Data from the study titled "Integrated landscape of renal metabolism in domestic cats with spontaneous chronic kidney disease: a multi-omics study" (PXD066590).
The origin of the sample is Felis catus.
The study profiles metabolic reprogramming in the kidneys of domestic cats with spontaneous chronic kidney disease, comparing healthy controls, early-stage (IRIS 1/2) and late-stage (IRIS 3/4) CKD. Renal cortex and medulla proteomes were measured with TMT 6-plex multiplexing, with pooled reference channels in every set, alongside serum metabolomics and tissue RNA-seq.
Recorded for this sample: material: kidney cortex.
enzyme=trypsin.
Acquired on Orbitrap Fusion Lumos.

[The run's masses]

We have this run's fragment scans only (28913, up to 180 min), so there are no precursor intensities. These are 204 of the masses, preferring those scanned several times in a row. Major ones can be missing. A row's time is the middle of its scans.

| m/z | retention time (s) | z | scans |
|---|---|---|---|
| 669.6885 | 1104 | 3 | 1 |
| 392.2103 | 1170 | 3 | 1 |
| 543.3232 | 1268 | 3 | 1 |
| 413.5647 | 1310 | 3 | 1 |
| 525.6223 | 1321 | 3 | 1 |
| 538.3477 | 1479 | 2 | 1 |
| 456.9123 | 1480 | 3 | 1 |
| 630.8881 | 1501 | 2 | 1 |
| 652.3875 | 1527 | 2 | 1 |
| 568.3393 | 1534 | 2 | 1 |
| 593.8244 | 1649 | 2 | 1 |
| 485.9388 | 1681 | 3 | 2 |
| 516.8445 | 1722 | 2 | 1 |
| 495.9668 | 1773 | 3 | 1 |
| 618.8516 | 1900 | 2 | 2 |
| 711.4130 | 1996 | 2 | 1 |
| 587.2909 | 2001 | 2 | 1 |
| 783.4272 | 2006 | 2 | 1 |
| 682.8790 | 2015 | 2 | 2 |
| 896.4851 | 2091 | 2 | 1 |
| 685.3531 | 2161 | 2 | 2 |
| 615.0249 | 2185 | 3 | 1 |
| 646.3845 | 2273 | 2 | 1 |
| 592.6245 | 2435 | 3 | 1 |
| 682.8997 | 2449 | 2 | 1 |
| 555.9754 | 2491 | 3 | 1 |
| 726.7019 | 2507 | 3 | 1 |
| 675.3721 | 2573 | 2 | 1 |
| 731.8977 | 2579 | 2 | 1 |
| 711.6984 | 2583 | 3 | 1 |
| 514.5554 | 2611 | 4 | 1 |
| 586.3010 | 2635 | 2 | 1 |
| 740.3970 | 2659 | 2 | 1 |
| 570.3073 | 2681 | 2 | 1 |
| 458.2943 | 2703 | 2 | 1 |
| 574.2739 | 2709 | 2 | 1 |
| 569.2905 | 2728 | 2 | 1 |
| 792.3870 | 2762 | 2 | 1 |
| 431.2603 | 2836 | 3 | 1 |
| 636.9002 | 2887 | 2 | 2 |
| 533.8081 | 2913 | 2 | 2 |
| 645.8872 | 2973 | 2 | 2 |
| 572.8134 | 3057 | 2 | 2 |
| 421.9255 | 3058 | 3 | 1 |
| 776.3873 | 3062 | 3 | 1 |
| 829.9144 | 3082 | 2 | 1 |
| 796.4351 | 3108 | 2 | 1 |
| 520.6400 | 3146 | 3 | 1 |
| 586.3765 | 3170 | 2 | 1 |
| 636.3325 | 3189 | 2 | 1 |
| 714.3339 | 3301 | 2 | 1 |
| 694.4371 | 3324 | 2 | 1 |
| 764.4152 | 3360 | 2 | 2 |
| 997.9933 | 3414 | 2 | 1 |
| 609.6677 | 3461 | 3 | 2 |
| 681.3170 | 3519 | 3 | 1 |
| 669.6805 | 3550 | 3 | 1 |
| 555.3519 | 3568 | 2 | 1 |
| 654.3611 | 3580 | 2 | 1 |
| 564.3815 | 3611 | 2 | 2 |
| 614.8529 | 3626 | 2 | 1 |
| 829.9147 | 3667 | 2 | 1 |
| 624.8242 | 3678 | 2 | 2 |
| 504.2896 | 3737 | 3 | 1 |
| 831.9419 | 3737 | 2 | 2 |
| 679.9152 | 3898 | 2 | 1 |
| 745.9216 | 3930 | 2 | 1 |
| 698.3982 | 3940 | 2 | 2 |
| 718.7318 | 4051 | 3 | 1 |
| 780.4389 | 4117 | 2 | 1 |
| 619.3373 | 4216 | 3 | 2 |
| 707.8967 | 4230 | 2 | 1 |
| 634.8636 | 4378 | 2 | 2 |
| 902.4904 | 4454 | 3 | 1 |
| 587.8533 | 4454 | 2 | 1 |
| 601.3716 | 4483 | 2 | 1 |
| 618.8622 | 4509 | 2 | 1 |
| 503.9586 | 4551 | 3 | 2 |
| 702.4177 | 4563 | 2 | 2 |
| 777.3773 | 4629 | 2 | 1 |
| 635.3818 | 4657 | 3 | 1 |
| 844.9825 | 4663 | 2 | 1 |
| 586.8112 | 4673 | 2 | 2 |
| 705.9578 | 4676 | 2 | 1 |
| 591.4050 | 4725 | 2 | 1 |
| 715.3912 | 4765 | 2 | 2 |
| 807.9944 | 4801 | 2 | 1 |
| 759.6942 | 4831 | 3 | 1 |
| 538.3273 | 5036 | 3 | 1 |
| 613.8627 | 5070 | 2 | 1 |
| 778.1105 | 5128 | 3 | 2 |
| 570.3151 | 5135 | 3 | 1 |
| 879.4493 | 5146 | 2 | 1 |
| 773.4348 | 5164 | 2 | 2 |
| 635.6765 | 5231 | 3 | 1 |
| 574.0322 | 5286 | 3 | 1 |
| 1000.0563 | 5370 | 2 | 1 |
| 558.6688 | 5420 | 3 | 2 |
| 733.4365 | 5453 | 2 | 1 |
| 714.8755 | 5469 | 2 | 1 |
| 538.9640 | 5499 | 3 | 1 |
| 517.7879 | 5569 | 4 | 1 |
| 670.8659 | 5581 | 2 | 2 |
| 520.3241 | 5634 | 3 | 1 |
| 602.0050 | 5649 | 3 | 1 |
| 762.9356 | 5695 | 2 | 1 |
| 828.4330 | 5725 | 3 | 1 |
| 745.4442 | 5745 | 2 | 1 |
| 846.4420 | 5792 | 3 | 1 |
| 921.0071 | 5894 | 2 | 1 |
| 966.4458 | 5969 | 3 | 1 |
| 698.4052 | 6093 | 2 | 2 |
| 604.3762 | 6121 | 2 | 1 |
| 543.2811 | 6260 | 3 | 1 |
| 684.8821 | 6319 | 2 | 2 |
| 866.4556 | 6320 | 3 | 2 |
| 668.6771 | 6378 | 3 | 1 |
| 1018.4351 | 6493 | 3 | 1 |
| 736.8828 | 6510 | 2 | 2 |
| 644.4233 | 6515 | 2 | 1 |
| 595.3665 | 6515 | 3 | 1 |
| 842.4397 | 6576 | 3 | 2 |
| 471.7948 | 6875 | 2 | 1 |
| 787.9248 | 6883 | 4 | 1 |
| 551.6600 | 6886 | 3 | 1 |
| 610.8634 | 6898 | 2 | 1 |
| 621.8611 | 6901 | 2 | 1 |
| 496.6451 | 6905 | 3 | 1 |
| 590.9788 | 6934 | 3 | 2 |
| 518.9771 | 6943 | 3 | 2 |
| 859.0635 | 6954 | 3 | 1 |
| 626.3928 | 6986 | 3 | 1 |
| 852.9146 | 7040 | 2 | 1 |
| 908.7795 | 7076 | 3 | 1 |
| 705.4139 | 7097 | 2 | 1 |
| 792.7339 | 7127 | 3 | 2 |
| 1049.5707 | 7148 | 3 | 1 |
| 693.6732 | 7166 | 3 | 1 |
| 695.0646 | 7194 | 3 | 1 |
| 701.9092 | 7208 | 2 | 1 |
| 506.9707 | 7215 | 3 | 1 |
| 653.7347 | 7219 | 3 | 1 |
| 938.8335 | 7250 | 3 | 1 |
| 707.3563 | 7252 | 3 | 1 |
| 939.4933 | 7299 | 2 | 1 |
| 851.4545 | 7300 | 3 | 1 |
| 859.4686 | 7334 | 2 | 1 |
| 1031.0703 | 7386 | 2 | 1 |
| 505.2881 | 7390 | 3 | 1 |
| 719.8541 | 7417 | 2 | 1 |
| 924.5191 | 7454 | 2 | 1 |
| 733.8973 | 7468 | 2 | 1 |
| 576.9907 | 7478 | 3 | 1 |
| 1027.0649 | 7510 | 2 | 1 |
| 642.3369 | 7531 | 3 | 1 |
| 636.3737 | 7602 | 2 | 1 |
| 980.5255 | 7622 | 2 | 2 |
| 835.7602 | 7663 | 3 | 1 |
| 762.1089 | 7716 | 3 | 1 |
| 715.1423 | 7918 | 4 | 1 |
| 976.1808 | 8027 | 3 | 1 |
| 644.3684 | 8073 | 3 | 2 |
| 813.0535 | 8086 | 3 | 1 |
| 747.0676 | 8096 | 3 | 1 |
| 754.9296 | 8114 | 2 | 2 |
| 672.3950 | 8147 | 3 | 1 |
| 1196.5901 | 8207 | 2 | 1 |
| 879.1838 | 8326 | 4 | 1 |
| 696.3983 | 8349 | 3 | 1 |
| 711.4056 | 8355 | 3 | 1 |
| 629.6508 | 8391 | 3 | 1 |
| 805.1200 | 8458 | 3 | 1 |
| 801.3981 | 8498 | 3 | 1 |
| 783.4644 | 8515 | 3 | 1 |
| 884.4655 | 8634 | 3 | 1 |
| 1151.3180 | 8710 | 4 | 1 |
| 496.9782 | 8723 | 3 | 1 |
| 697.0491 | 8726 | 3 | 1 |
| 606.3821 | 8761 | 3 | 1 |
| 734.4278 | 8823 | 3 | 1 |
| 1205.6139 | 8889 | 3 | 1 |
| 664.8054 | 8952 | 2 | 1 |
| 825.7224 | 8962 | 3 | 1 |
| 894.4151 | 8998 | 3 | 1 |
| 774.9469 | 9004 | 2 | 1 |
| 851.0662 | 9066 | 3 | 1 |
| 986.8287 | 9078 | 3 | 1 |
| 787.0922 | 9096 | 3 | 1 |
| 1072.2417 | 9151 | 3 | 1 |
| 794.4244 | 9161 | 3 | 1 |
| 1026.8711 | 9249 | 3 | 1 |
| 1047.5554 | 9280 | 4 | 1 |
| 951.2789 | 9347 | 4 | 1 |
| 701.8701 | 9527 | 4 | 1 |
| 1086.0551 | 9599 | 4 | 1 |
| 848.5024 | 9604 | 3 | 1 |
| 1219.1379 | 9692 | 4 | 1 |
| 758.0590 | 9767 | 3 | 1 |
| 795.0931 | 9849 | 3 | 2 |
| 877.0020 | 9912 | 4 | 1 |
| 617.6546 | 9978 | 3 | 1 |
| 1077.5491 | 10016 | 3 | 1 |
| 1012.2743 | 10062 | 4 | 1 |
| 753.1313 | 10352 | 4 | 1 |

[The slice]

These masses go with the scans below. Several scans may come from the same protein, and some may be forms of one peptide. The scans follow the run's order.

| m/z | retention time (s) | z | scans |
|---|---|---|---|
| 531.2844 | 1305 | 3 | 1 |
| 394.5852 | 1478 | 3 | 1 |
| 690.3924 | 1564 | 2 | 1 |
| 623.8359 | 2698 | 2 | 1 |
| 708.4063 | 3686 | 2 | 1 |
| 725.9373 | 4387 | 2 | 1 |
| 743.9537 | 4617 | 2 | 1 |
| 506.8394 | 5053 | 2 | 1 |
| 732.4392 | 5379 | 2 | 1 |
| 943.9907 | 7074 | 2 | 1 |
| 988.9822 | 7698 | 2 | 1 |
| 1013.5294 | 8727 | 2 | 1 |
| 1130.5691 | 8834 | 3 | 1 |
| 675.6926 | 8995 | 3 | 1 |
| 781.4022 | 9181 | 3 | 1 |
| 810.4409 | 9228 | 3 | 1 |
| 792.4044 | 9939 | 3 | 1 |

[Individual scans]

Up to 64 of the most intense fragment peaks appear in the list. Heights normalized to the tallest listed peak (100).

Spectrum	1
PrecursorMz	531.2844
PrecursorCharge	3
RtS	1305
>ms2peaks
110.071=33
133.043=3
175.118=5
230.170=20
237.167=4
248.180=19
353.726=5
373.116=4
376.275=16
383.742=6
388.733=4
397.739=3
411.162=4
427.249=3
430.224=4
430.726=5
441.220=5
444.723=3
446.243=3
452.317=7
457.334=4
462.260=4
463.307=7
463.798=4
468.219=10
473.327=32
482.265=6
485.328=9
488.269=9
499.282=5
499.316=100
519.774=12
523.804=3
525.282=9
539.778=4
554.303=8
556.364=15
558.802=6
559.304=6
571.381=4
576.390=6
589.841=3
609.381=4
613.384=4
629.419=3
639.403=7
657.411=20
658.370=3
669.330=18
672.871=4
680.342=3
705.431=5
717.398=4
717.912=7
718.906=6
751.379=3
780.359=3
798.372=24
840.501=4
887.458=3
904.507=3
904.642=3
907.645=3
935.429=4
Fragment ions:
| m/z | ion |
|---|---|
| 441.22 | y3 +HRE |
| 554.30 | y4 +I |
| 669.33 | y5 +D |
| 798.37 | y6 +E |
| 935.43 | y7 +H |
| 468.22 | y7++ |
| 485.33 | b3 +(tmt)-VGV |
| 556.36 | b4 +A |
| 657.41 | b5 +T |
| 397.74 | b6++ +H |
| 462.26 | b7++ +E |
| 519.77 | b8++ +D |
| 780.36 | y6-H2O |
| 639.40 | b5-H2O |
| 388.73 | b6-H2O++ |
| 457.33 | a3 |
| 629.42 | a5 |
| 525.28 | parent-H2O+++ |
| 110.07 | H immonium |
| 230.17 | intact tag |
First choice: (tmt)-VGVATHEDIHRE - 99%
Protein: Protein S100 (S100A8, A0ABI7WQM1)

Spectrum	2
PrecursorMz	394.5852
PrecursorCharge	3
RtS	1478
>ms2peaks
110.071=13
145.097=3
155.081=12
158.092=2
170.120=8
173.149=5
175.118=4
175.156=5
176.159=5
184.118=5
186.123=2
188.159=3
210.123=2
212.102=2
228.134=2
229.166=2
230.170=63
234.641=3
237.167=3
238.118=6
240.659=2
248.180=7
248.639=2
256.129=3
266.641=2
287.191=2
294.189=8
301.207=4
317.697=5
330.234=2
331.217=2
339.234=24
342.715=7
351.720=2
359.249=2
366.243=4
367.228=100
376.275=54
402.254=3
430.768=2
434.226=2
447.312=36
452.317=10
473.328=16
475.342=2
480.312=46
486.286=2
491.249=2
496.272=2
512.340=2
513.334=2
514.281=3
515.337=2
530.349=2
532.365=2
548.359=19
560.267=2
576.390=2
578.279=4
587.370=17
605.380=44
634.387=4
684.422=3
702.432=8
Fragment ions:
| m/z | ion |
|---|---|
| 376.28 | y1 +K(tmt) |
| 447.31 | y2 +A |
| 548.36 | y3 +T |
| 605.38 | y4 +G |
| 702.43 | y5 +P |
| 351.72 | y5++ |
| 367.23 | b1 +(tmt)-H |
| 184.12 | b1++ |
| 480.31 | b2 +L |
| 240.66 | b2++ |
| 634.39 | b4 +PG |
| 317.70 | b4++ |
| 359.25 | y1-NH3 |
| 530.35 | y3-H2O |
| 587.37 | y4-H2O |
| 294.19 | y4-H2O++ |
| 684.42 | y5-H2O |
| 342.72 | y5-H2O++ |
| 339.23 | a1 |
| 452.32 | a2 |
| 155.08 | internal-PG |
| 238.12 | internal-PGT-H2O |
| 256.13 | internal-PGT |
| 110.07 | H immonium |
| 230.17 | intact tag |
First choice: (tmt)-HLPGTAK(tmt) - 99%
Protein: Solute carrier organic anion transporter family member (SLCO4A1, A0ABI7WLU2)

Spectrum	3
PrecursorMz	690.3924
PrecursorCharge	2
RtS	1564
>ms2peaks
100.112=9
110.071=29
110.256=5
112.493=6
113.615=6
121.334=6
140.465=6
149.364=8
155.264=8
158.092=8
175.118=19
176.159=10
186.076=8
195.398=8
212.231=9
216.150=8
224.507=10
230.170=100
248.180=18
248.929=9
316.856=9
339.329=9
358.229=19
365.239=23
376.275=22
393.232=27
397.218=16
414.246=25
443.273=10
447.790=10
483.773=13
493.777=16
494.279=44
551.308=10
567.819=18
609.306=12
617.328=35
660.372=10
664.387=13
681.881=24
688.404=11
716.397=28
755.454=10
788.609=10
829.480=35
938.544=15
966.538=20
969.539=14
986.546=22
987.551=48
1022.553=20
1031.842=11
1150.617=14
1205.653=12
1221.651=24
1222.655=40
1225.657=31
Fragment ions:
| m/z | ion |
|---|---|
| 175.12 | y1 +R |
| 414.25 | y4 +PAA |
| 551.31 | y5 +H |
| 664.39 | y6 +L |
| 1022.55 | y9 +MQV |
| 358.23 | b1 +(tmt)-Q |
| 617.33 | b3 +MQ |
| 716.40 | b4 +V |
| 829.48 | b5 +L |
| 966.54 | b6 +H |
| 483.77 | b6++ |
| 567.82 | b8++ +PA |
| 158.09 | y1-NH3 |
| 397.22 | y4-NH3 |
| 688.40 | a4 |
| 938.54 | a6 |
| 681.88 | parent-NH3++ |
| 110.07 | H immonium |
| 230.17 | intact tag |
First choice: (tmt)-QMQVLHPAAR - 99%
Protein: T-complex protein 1 subunit delta (CCT4, A0ABI7VRY6)

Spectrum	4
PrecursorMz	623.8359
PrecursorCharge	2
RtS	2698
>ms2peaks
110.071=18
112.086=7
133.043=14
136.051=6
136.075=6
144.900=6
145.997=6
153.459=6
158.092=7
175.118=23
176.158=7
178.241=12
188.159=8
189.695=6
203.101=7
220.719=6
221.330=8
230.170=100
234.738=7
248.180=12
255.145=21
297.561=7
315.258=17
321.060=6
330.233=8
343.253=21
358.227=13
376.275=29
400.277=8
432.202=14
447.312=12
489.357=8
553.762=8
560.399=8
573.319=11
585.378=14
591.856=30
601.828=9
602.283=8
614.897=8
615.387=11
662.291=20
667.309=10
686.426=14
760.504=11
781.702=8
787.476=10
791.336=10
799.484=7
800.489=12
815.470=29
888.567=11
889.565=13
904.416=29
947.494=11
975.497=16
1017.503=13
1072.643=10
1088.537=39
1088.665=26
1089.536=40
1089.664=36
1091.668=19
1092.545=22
Fragment ions:
| m/z | ion |
|---|---|
| 175.12 | y1 +R |
| 432.20 | y3 +C(cam)P |
| 662.29 | y5 +TE |
| 791.34 | y6 +E |
| 904.42 | y7 +L |
| 343.25 | b1 +(tmt)-L |
| 585.38 | b3 +LE |
| 686.43 | b4 +T |
| 815.47 | b5 +E |
| 975.50 | b6 +C(cam) |
| 158.09 | y1-NH3 |
| 255.15 | y2-NH3 |
| 315.26 | a1 |
| 787.48 | a5 |
| 112.09 | R-NH3 immonium |
| 133.04 | C(cam) immonium |
| 230.17 | intact tag |
First choice: (tmt)-LLETEC(cam)PR - 99%
Protein: Protein S100 (S100A8, A0ABI7WQM1)

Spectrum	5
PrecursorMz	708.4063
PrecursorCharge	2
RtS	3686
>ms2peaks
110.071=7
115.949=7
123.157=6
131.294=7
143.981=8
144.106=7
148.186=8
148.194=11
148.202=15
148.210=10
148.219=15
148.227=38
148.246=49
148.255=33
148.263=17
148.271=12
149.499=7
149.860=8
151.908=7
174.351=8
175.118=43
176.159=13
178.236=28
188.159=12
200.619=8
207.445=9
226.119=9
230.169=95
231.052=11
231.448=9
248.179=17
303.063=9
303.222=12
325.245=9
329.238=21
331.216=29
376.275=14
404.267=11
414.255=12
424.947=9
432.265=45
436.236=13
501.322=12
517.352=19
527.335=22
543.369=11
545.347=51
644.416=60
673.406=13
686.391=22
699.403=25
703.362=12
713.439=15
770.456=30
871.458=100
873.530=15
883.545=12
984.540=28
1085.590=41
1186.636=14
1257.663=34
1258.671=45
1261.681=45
Fragment ions:
| m/z | ion |
|---|---|
| 175.12 | y1 +R |
| 703.36 | y7 |
| 871.46 | y9 +PA |
| 436.24 | y9++ |
| 984.54 | y10 +L |
| 1085.59 | y11 +T |
| 331.22 | b1 +(tmt)-T |
| 432.27 | b2 +T |
| 545.35 | b3 +L |
| 713.44 | b5 +PA |
| 770.46 | b6 +G |
| 883.55 | b7 +L |
| 414.26 | b2-H2O |
| 527.34 | b3-H2O |
| 303.22 | a1 |
| 404.27 | a2 |
| 517.35 | a3 |
| 699.40 | parent-H2O++ |
| 226.12 | internal-PAG |
| 230.17 | intact tag |
First choice: (tmt)-TTLPAGLSAAER - 99%
Protein: Coiled-coil domain-containing protein 93 (CCDC93, A0ABI7WLX0)

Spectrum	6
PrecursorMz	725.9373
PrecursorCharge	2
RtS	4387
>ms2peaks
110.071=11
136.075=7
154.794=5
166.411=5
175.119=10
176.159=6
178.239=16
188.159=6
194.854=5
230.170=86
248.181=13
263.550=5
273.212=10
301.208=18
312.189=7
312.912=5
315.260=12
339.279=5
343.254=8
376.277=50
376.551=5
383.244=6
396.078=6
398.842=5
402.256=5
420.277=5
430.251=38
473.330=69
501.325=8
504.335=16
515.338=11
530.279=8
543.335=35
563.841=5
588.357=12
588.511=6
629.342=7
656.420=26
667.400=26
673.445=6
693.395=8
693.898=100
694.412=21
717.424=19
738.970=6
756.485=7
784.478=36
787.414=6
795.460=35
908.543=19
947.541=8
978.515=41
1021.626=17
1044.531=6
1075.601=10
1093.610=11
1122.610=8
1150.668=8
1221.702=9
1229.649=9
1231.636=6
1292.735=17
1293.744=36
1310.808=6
Fragment ions:
| m/z | ion |
|---|---|
| 376.28 | y1 +K(tmt) |
| 504.34 | y2 +Q |
| 667.40 | y3 +Y |
| 795.46 | y4 +Q |
| 908.54 | y5 +I |
| 1021.63 | y6 +L |
| 1150.67 | y7 +E |
| 301.21 | b1 +(tmt)-A |
| 430.25 | b2 +E |
| 543.34 | b3 +L |
| 656.42 | b4 +I |
| 784.48 | b5 +Q |
| 947.54 | b6 +Y |
| 1075.60 | b7 +Q |
| 273.21 | a1 |
| 402.26 | a2 |
| 515.34 | a3 |
| 756.49 | a5 |
| 717.42 | parent-NH3++ |
| 136.08 | Y immonium |
| 230.17 | intact tag |
First choice: (tmt)-AELIQYQK(tmt) - 99%
Protein: Coiled-coil domain-containing protein 93 (CCDC93, A0ABI7WLX0)

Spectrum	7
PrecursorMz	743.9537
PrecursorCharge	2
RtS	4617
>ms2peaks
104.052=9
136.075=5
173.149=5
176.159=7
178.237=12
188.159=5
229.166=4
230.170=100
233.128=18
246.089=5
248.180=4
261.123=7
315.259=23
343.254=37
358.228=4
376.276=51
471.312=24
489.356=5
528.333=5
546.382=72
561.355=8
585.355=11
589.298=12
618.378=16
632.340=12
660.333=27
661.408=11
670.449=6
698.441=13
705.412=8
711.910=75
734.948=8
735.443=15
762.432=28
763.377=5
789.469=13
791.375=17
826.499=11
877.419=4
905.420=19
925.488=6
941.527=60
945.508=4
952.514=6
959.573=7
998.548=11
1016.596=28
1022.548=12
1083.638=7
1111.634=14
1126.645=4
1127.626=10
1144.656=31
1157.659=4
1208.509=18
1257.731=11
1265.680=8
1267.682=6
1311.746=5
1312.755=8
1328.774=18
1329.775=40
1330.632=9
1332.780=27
Fragment ions:
| m/z | ion |
|---|---|
| 376.28 | y1 +K(tmt) |
| 489.36 | y2 +L |
| 546.38 | y3 +G |
| 661.41 | y4 +D |
| 789.47 | y5 +Q |
| 959.57 | y7 +GL |
| 1016.60 | y8 +G |
| 1144.66 | y9 +Q |
| 343.25 | b1 +(tmt)-I |
| 471.31 | b2 +Q |
| 528.33 | b3 +G |
| 585.36 | b4 +G |
| 698.44 | b5 +L |
| 826.50 | b6 +Q |
| 941.53 | b7 +D |
| 998.55 | b8 +G |
| 1111.63 | b9 +L |
| 1126.65 | y9-H2O |
| 1127.63 | y9-NH3 |
| 315.26 | a1 |
| 670.45 | a5 |
| 1083.64 | a9 |
| 734.95 | parent-H2O++ |
| 735.44 | parent-NH3++ |
| 230.17 | intact tag |
First choice: (tmt)-IQGGLQDGLK(tmt) - 99%
Protein: Galectin (M3WB02)

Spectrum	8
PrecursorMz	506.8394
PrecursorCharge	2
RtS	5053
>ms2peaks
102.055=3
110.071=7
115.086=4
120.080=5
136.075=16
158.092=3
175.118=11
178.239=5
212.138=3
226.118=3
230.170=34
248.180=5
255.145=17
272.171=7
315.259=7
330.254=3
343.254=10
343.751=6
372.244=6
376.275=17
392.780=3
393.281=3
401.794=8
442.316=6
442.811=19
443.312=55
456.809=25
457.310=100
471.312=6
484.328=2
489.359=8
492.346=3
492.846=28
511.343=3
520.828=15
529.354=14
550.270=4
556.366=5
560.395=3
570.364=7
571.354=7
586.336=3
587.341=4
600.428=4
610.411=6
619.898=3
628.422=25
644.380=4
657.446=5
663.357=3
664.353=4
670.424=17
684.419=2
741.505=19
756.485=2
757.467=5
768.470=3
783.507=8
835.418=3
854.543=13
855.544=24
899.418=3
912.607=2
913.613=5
Fragment ions:
| m/z | ion |
|---|---|
| 175.12 | y1 +R |
| 272.17 | y2 +P |
| 484.33 | y4 +VL |
| 571.35 | y5 +S |
| 670.42 | y6 +V |
| 343.25 | b1 +(tmt)-I |
| 529.35 | b3 +VS |
| 628.42 | b4 +V |
| 741.51 | b5 +L |
| 158.09 | y1-NH3 |
| 255.15 | y2-NH3 |
| 511.34 | b3-H2O |
| 610.41 | b4-H2O |
| 315.26 | a1 |
| 600.43 | a4 |
| 230.17 | intact tag |
First choice: (tmt)-IVSVLPR - 99%
Protein: Coiled-coil domain-containing protein 93 (CCDC93, A0ABI7WLX0)

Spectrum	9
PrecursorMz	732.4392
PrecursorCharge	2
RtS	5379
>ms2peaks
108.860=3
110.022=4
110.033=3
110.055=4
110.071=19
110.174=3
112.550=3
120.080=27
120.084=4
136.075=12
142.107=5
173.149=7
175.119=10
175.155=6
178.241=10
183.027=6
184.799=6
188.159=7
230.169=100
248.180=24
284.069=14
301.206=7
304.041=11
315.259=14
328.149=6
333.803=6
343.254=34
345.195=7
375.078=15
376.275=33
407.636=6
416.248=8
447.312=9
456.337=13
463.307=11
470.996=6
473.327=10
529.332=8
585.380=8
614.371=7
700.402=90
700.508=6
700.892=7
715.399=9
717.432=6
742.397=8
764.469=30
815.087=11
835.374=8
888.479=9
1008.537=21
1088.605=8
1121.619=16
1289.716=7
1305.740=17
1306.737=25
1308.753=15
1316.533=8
Fragment ions:
| m/z | ion |
|---|---|
| 376.28 | y1 +K(tmt) |
| 463.31 | y2 +S |
| 764.47 | y5 +STL |
| 1008.54 | y7 +ED |
| 1121.62 | y8 +I |
| 343.25 | b1 +(tmt)-L |
| 456.34 | b2 +I |
| 585.38 | b3 +E |
| 700.40 | b4 +D |
| 888.48 | b6 +ST |
| 1088.61 | b8 +LS |
| 315.26 | a1 |
| 230.17 | intact tag |
First choice: (tmt)-LIEDSTLSK(tmt) - 99%
Protein: ubiquitinyl hydrolase 1 (USP24, A0ABI7ZRG4)

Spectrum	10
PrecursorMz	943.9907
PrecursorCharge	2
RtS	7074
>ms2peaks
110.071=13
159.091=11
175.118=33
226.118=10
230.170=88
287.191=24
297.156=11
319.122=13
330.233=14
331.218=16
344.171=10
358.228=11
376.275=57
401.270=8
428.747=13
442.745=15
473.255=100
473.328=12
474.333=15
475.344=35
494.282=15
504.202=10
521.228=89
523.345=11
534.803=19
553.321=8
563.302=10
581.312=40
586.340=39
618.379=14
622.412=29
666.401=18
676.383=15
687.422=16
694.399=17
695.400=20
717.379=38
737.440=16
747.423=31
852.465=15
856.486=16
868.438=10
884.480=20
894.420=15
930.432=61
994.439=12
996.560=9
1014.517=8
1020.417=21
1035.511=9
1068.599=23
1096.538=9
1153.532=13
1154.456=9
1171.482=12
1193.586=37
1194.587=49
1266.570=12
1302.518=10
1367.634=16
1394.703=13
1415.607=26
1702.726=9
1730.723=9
Fragment ions:
| m/z | ion |
|---|---|
| 376.28 | y1 +K(tmt) |
| 475.34 | y2 +V |
| 622.41 | y3 +F |
| 737.44 | y4 +D |
| 852.47 | y5 +D |
| 1096.54 | y7 +ED |
| 1193.59 | y8 +P |
| 331.22 | b1 +(tmt)-T |
| 494.28 | b2 +Y |
| 581.31 | b3 +S |
| 694.40 | b4 +L |
| 1035.51 | b7 +PED |
| 563.30 | b3-H2O |
| 676.38 | b4-H2O |
| 553.32 | a3 |
| 666.40 | a4 |
| 230.17 | intact tag |
| 1194.59 | y8 iso1 |
First choice: (tmt)-TYSLPEDDDFVK(tmt) - 99%
Protein: Coiled-coil domain-containing protein 93 (CCDC93, A0ABI7WLX0)

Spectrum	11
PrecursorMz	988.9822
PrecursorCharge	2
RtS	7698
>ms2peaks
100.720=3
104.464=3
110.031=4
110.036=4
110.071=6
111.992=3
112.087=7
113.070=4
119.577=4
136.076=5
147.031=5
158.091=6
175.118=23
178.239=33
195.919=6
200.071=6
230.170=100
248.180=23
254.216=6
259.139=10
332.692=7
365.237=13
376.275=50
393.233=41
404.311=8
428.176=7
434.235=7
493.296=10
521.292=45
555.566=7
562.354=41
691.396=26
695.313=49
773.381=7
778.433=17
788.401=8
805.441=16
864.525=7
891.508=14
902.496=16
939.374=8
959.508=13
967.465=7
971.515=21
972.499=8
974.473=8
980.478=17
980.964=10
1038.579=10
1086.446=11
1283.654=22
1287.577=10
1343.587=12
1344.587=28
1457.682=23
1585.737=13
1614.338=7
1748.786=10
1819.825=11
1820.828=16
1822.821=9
Fragment ions:
| m/z | ion |
|---|---|
| 175.12 | y1 +R |
| 434.24 | y4 +SAT |
| 695.31 | y6 +TC(cam) |
| 939.37 | y8 +ED |
| 1086.45 | y9 +F |
| 1343.59 | y12 +GSL |
| 393.23 | b1 +(tmt)-Y |
| 521.29 | b2 +Q |
| 691.40 | b4 +LG |
| 778.43 | b5 +S |
| 891.51 | b6 +L |
| 1038.58 | b7 +F |
| 158.09 | y1-NH3 |
| 259.14 | y2-NH3 |
| 365.24 | a1 |
| 493.30 | a2 |
| 112.09 | R-NH3 immonium |
| 136.08 | Y immonium |
| 230.17 | intact tag |
First choice: (tmt)-YQLGSLFEDTC(cam)SATR - 99%
Protein: Solute carrier organic anion transporter family member (SLCO4A1, A0ABI7WLU2)

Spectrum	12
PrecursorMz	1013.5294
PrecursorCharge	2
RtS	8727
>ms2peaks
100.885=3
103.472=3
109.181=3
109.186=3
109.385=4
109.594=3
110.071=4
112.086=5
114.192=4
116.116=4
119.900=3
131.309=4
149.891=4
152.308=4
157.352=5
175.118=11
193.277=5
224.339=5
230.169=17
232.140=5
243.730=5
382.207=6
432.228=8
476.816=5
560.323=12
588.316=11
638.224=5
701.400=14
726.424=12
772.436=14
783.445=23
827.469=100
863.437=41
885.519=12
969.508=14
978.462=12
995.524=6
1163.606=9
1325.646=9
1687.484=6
Fragment ions:
| m/z | ion |
|---|---|
| 175.12 | y1 +R |
| 863.44 | y8 |
| 978.46 | y9 +N(deam) |
| 1325.65 | y12 +ALY |
| 432.23 | b2 +(tmt)-SD |
| 588.32 | b4 +GV |
| 701.40 | b5 +L |
| 772.44 | b6 +A |
| 885.52 | b7 +L |
| 1163.61 | b9 +YN(deam) |
| 560.32 | a4 |
| 112.09 | R-NH3 immonium |
| 230.17 | intact tag |
First choice: (tmt)-SDGVLALYN(deam)GLSASLC(cam)R - 99%
Protein: Large ribosomal subunit protein bL12 oligomerization domain-containing protein (MRPL12, A0ABI7ZN58)

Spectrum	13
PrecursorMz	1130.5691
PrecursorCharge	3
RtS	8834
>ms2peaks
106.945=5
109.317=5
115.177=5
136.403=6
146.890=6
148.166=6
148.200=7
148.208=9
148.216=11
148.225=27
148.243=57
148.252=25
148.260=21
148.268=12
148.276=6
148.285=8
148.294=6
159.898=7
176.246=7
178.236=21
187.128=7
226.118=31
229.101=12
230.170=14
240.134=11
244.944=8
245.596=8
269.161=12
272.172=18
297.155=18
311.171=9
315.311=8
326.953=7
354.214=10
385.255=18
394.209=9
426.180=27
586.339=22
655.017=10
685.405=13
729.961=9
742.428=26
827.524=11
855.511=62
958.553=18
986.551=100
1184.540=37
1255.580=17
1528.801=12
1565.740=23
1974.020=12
Fragment ions:
| m/z | ion |
|---|---|
| 272.17 | y2 +PR |
| 385.26 | y3 +I |
| 1184.54 | y10 |
| 1255.58 | y11 +A |
| 1565.74 | y15 |
| 586.34 | b3 +(tmt)-IQD |
| 685.41 | b4 +V |
| 742.43 | b5 +G |
| 855.51 | b6 +L |
| 986.55 | b7 +M |
| 1528.80 | b13 |
| 958.55 | a7 |
| 226.12 | internal-PGA |
| 229.10 | internal-MP |
| 240.13 | internal-AAP |
| 297.16 | internal-PGAA |
| 311.17 | internal-AAPA |
| 394.21 | internal-PGAAP |
| 230.17 | intact tag |
First choice: (tmt)-IQDVGLMPMGGTVPGAAPAAAAPEEAEEDIPR - 90%
Protein: Large ribosomal subunit protein bL12 oligomerization domain-containing protein (MRPL12, A0ABI7ZN58)

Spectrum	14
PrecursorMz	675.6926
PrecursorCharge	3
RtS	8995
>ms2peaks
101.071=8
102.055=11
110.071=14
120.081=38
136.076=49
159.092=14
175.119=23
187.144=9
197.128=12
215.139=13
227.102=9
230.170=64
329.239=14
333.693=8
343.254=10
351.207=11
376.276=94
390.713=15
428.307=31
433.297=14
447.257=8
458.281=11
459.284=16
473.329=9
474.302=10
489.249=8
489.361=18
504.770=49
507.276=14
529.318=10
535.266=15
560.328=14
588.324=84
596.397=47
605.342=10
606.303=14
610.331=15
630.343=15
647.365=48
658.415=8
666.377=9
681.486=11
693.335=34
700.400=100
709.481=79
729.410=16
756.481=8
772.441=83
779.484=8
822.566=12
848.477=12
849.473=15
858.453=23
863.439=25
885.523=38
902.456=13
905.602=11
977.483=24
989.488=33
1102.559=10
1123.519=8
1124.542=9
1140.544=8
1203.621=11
Compared with scan 12, this peptide measures about 0.99 Da lighter. The peaks in common include scan 12's b4, b6, b7, y1 and y8. Shifted by that mass: that scan's y9 to 977.48.
Fragment ions:
| m/z | ion |
|---|---|
| 175.12 | y1 +R |
| 535.27 | y4 +SLC(cam) |
| 606.30 | y5 +A |
| 693.34 | y6 +S |
| 863.44 | y8 +GL |
| 977.48 | y9 +N |
| 1140.54 | y10 +Y |
| 489.25 | b3 +(tmt)-SDG |
| 588.32 | b4 +V |
| 772.44 | b6 +LA |
| 885.52 | b7 +L |
| 1123.52 | y10-NH3 |
| 136.08 | Y immonium |
| 230.17 | intact tag |
First choice: (tmt)-SDGVLALYNGLSASLC(cam)R - 99%
Protein: Large ribosomal subunit protein bL12 oligomerization domain-containing protein (MRPL12, A0ABI7ZN58)

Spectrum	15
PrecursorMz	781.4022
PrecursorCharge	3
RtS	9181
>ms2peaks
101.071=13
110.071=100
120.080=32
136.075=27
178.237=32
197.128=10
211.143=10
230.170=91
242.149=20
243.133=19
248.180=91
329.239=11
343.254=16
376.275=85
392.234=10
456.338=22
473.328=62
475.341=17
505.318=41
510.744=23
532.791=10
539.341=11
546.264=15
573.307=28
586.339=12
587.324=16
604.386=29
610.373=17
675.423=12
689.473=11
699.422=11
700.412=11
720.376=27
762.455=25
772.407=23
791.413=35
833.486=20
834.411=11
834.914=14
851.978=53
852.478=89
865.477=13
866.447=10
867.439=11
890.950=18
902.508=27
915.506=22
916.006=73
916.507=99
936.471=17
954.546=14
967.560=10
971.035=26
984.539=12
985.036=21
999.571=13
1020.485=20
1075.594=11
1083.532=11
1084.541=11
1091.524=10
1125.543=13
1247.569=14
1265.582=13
Fragment ions:
| m/z | ion |
|---|---|
| 376.28 | y1 +K(tmt) |
| 505.32 | y2 +E |
| 604.39 | y3 +V |
| 675.42 | y4 +A |
| 762.46 | y5 +S |
| 833.49 | y6 +A |
| 573.31 | b3 +(tmt)-DLD |
| 720.38 | b4 +F |
| 791.41 | b5 +A |
| 1020.49 | b7 +ND |
| 1091.52 | b8 +A |
| 1265.58 | b10 +SS |
| 1247.57 | b10-H2O |
| 120.08 | F immonium |
| 230.17 | intact tag |
First choice: (tmt)-DLDFANDASSMLASAVEK(tmt) - 99%
Protein: Inositol 1,4,5-trisphosphate receptor (ITPR3, A0ABI7YNJ1)

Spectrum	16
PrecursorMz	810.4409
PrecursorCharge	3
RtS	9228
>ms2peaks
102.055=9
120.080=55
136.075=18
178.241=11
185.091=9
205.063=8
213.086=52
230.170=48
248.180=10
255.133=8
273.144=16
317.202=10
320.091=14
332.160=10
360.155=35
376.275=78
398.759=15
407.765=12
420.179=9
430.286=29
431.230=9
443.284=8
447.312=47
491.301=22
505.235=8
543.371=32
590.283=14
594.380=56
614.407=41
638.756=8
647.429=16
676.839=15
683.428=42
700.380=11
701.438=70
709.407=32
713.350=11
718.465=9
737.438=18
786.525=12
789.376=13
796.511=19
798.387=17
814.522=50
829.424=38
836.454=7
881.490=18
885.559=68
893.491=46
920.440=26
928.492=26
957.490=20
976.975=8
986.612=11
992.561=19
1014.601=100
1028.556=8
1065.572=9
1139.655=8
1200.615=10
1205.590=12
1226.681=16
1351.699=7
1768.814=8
Fragment ions:
| m/z | ion |
|---|---|
| 376.28 | y1 +K(tmt) |
| 447.31 | y2 +A |
| 594.38 | y3 +F |
| 709.41 | y4 +D |
| 957.49 | y6 +M(ox)T |
| 317.20 | b1 +(tmt)-S |
| 430.29 | b2 +L |
| 543.37 | b3 +L |
| 614.41 | b4 +A |
| 701.44 | b5 +S |
| 814.52 | b6 +L |
| 885.56 | b7 +A |
| 1014.60 | b8 +E |
| 1226.68 | b10 +PD |
| 893.49 | y6-CH4SO |
| 992.56 | y7-CH4SO |
| 1351.70 | y10-CH4SO |
| 683.43 | b5-H2O |
| 796.51 | b6-H2O |
| 786.53 | a6 |
| 986.61 | a8 |
| 185.09 | internal-PD-CO |
| 213.09 | internal-PD |
| 360.16 | internal-PDF |
| 102.06 | E immonium |
| 120.08 | F immonium |
| 230.17 | intact tag |
First choice: (tmt)-SLLASLAEPDFVM(ox)TDFAK(tmt) - 99%
Protein: Ubiquitin-like modifier-activating enzyme 1 (UBA1, A0ABI7WAR7)

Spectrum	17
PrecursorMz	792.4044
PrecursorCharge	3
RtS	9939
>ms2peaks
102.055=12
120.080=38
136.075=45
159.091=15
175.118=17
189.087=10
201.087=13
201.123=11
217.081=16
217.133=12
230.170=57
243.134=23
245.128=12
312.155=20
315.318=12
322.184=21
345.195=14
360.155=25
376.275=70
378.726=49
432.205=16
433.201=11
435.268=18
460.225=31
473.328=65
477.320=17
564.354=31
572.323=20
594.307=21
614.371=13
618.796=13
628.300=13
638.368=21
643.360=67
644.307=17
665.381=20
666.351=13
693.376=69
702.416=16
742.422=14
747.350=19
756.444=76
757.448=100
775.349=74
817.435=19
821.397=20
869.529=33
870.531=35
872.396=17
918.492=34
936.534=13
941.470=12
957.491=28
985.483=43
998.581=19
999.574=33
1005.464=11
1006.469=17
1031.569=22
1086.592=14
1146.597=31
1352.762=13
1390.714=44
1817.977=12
Fragment ions:
| m/z | ion |
|---|---|
| 175.12 | y1 +R |
| 702.42 | y6 |
| 817.44 | y7 +D |
| 918.49 | y8 +T |
| 1031.57 | y9 +L |
| 1146.60 | y10 +D |
| 1390.71 | y12 +PF |
| 345.20 | b1 +(tmt)-D |
| 460.23 | b2 +D |
| 644.31 | b4 +PS |
| 775.35 | b5 +M |
| 872.40 | b6 +P |
| 985.48 | b7 +L |
| 747.35 | a5 |
| 957.49 | a7 |
| 360.16 | internal-PFD |
| 102.06 | E immonium |
| 120.08 | F immonium |
| 230.17 | intact tag |
First choice: (tmt)-DDPSMPLPFDLTDVVSELR - 99%
Protein: Alpha-ketoglutarate-dependent dioxygenase FTO (FTO, A0ABI7W0K1)

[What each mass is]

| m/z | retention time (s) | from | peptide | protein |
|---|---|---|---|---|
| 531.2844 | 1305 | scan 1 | (tmt)-VGVATHEDIHRE | S100A8 |
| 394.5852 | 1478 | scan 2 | (tmt)-HLPGTAK(tmt) | SLCO4A1 |
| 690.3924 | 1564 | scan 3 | (tmt)-QMQVLHPAAR | CCT4 |
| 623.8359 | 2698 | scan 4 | (tmt)-LLETEC(cam)PR | S100A8 |
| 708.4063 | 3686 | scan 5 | (tmt)-TTLPAGLSAAER | CCDC93 |
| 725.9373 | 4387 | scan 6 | (tmt)-AELIQYQK(tmt) | CCDC93 |
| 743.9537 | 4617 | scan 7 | (tmt)-IQGGLQDGLK(tmt) | Galectin (M3WB02) |
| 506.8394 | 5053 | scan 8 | (tmt)-IVSVLPR | CCDC93 |
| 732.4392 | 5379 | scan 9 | (tmt)-LIEDSTLSK(tmt) | USP24 |
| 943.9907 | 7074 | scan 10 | (tmt)-TYSLPEDDDFVK(tmt) | CCDC93 |
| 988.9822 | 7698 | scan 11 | (tmt)-YQLGSLFEDTC(cam)SATR | SLCO4A1 |
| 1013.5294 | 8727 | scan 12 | (tmt)-SDGVLALYN(deam)GLSASLC(cam)R | MRPL12 |
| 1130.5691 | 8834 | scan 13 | (tmt)-IQDVGLMPMGGTVPGAAPAAAAPEEAEEDIPR | MRPL12 |
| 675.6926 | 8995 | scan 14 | (tmt)-SDGVLALYNGLSASLC(cam)R | MRPL12 |
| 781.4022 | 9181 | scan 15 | (tmt)-DLDFANDASSMLASAVEK(tmt) | ITPR3 |
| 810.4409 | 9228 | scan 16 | (tmt)-SLLASLAEPDFVM(ox)TDFAK(tmt) | UBA1 |
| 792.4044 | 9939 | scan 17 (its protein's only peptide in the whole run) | (tmt)-DDPSMPLPFDLTDVVSELR | FTO (rests on one peptide) |

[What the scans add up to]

- Scans 1 and 4: 2 peptides of Protein S100 (S100A8, A0ABI7WQM1). These scans cover residues 72-79 and 113-124 of its 124 residues.
- Scans 2 and 11: 2 peptides of Solute carrier organic anion transporter family member (SLCO4A1, A0ABI7WLU2). These scans cover residues 259-273 and 398-404 of its 788 residues.
- Scans 5, 6, 8 and 10: 4 peptides of Coiled-coil domain-containing protein 93 (CCDC93, A0ABI7WLX0). These scans cover residues 90-96, 149-160, 231-242 and 498-505 of its 704 residues.
- Scans 12, 13 and 14: 2 peptides of Large ribosomal subunit protein bL12 oligomerization domain-containing protein (MRPL12, A0ABI7ZN58). These scans cover residues 92-123 and 183-199 of its 416 residues.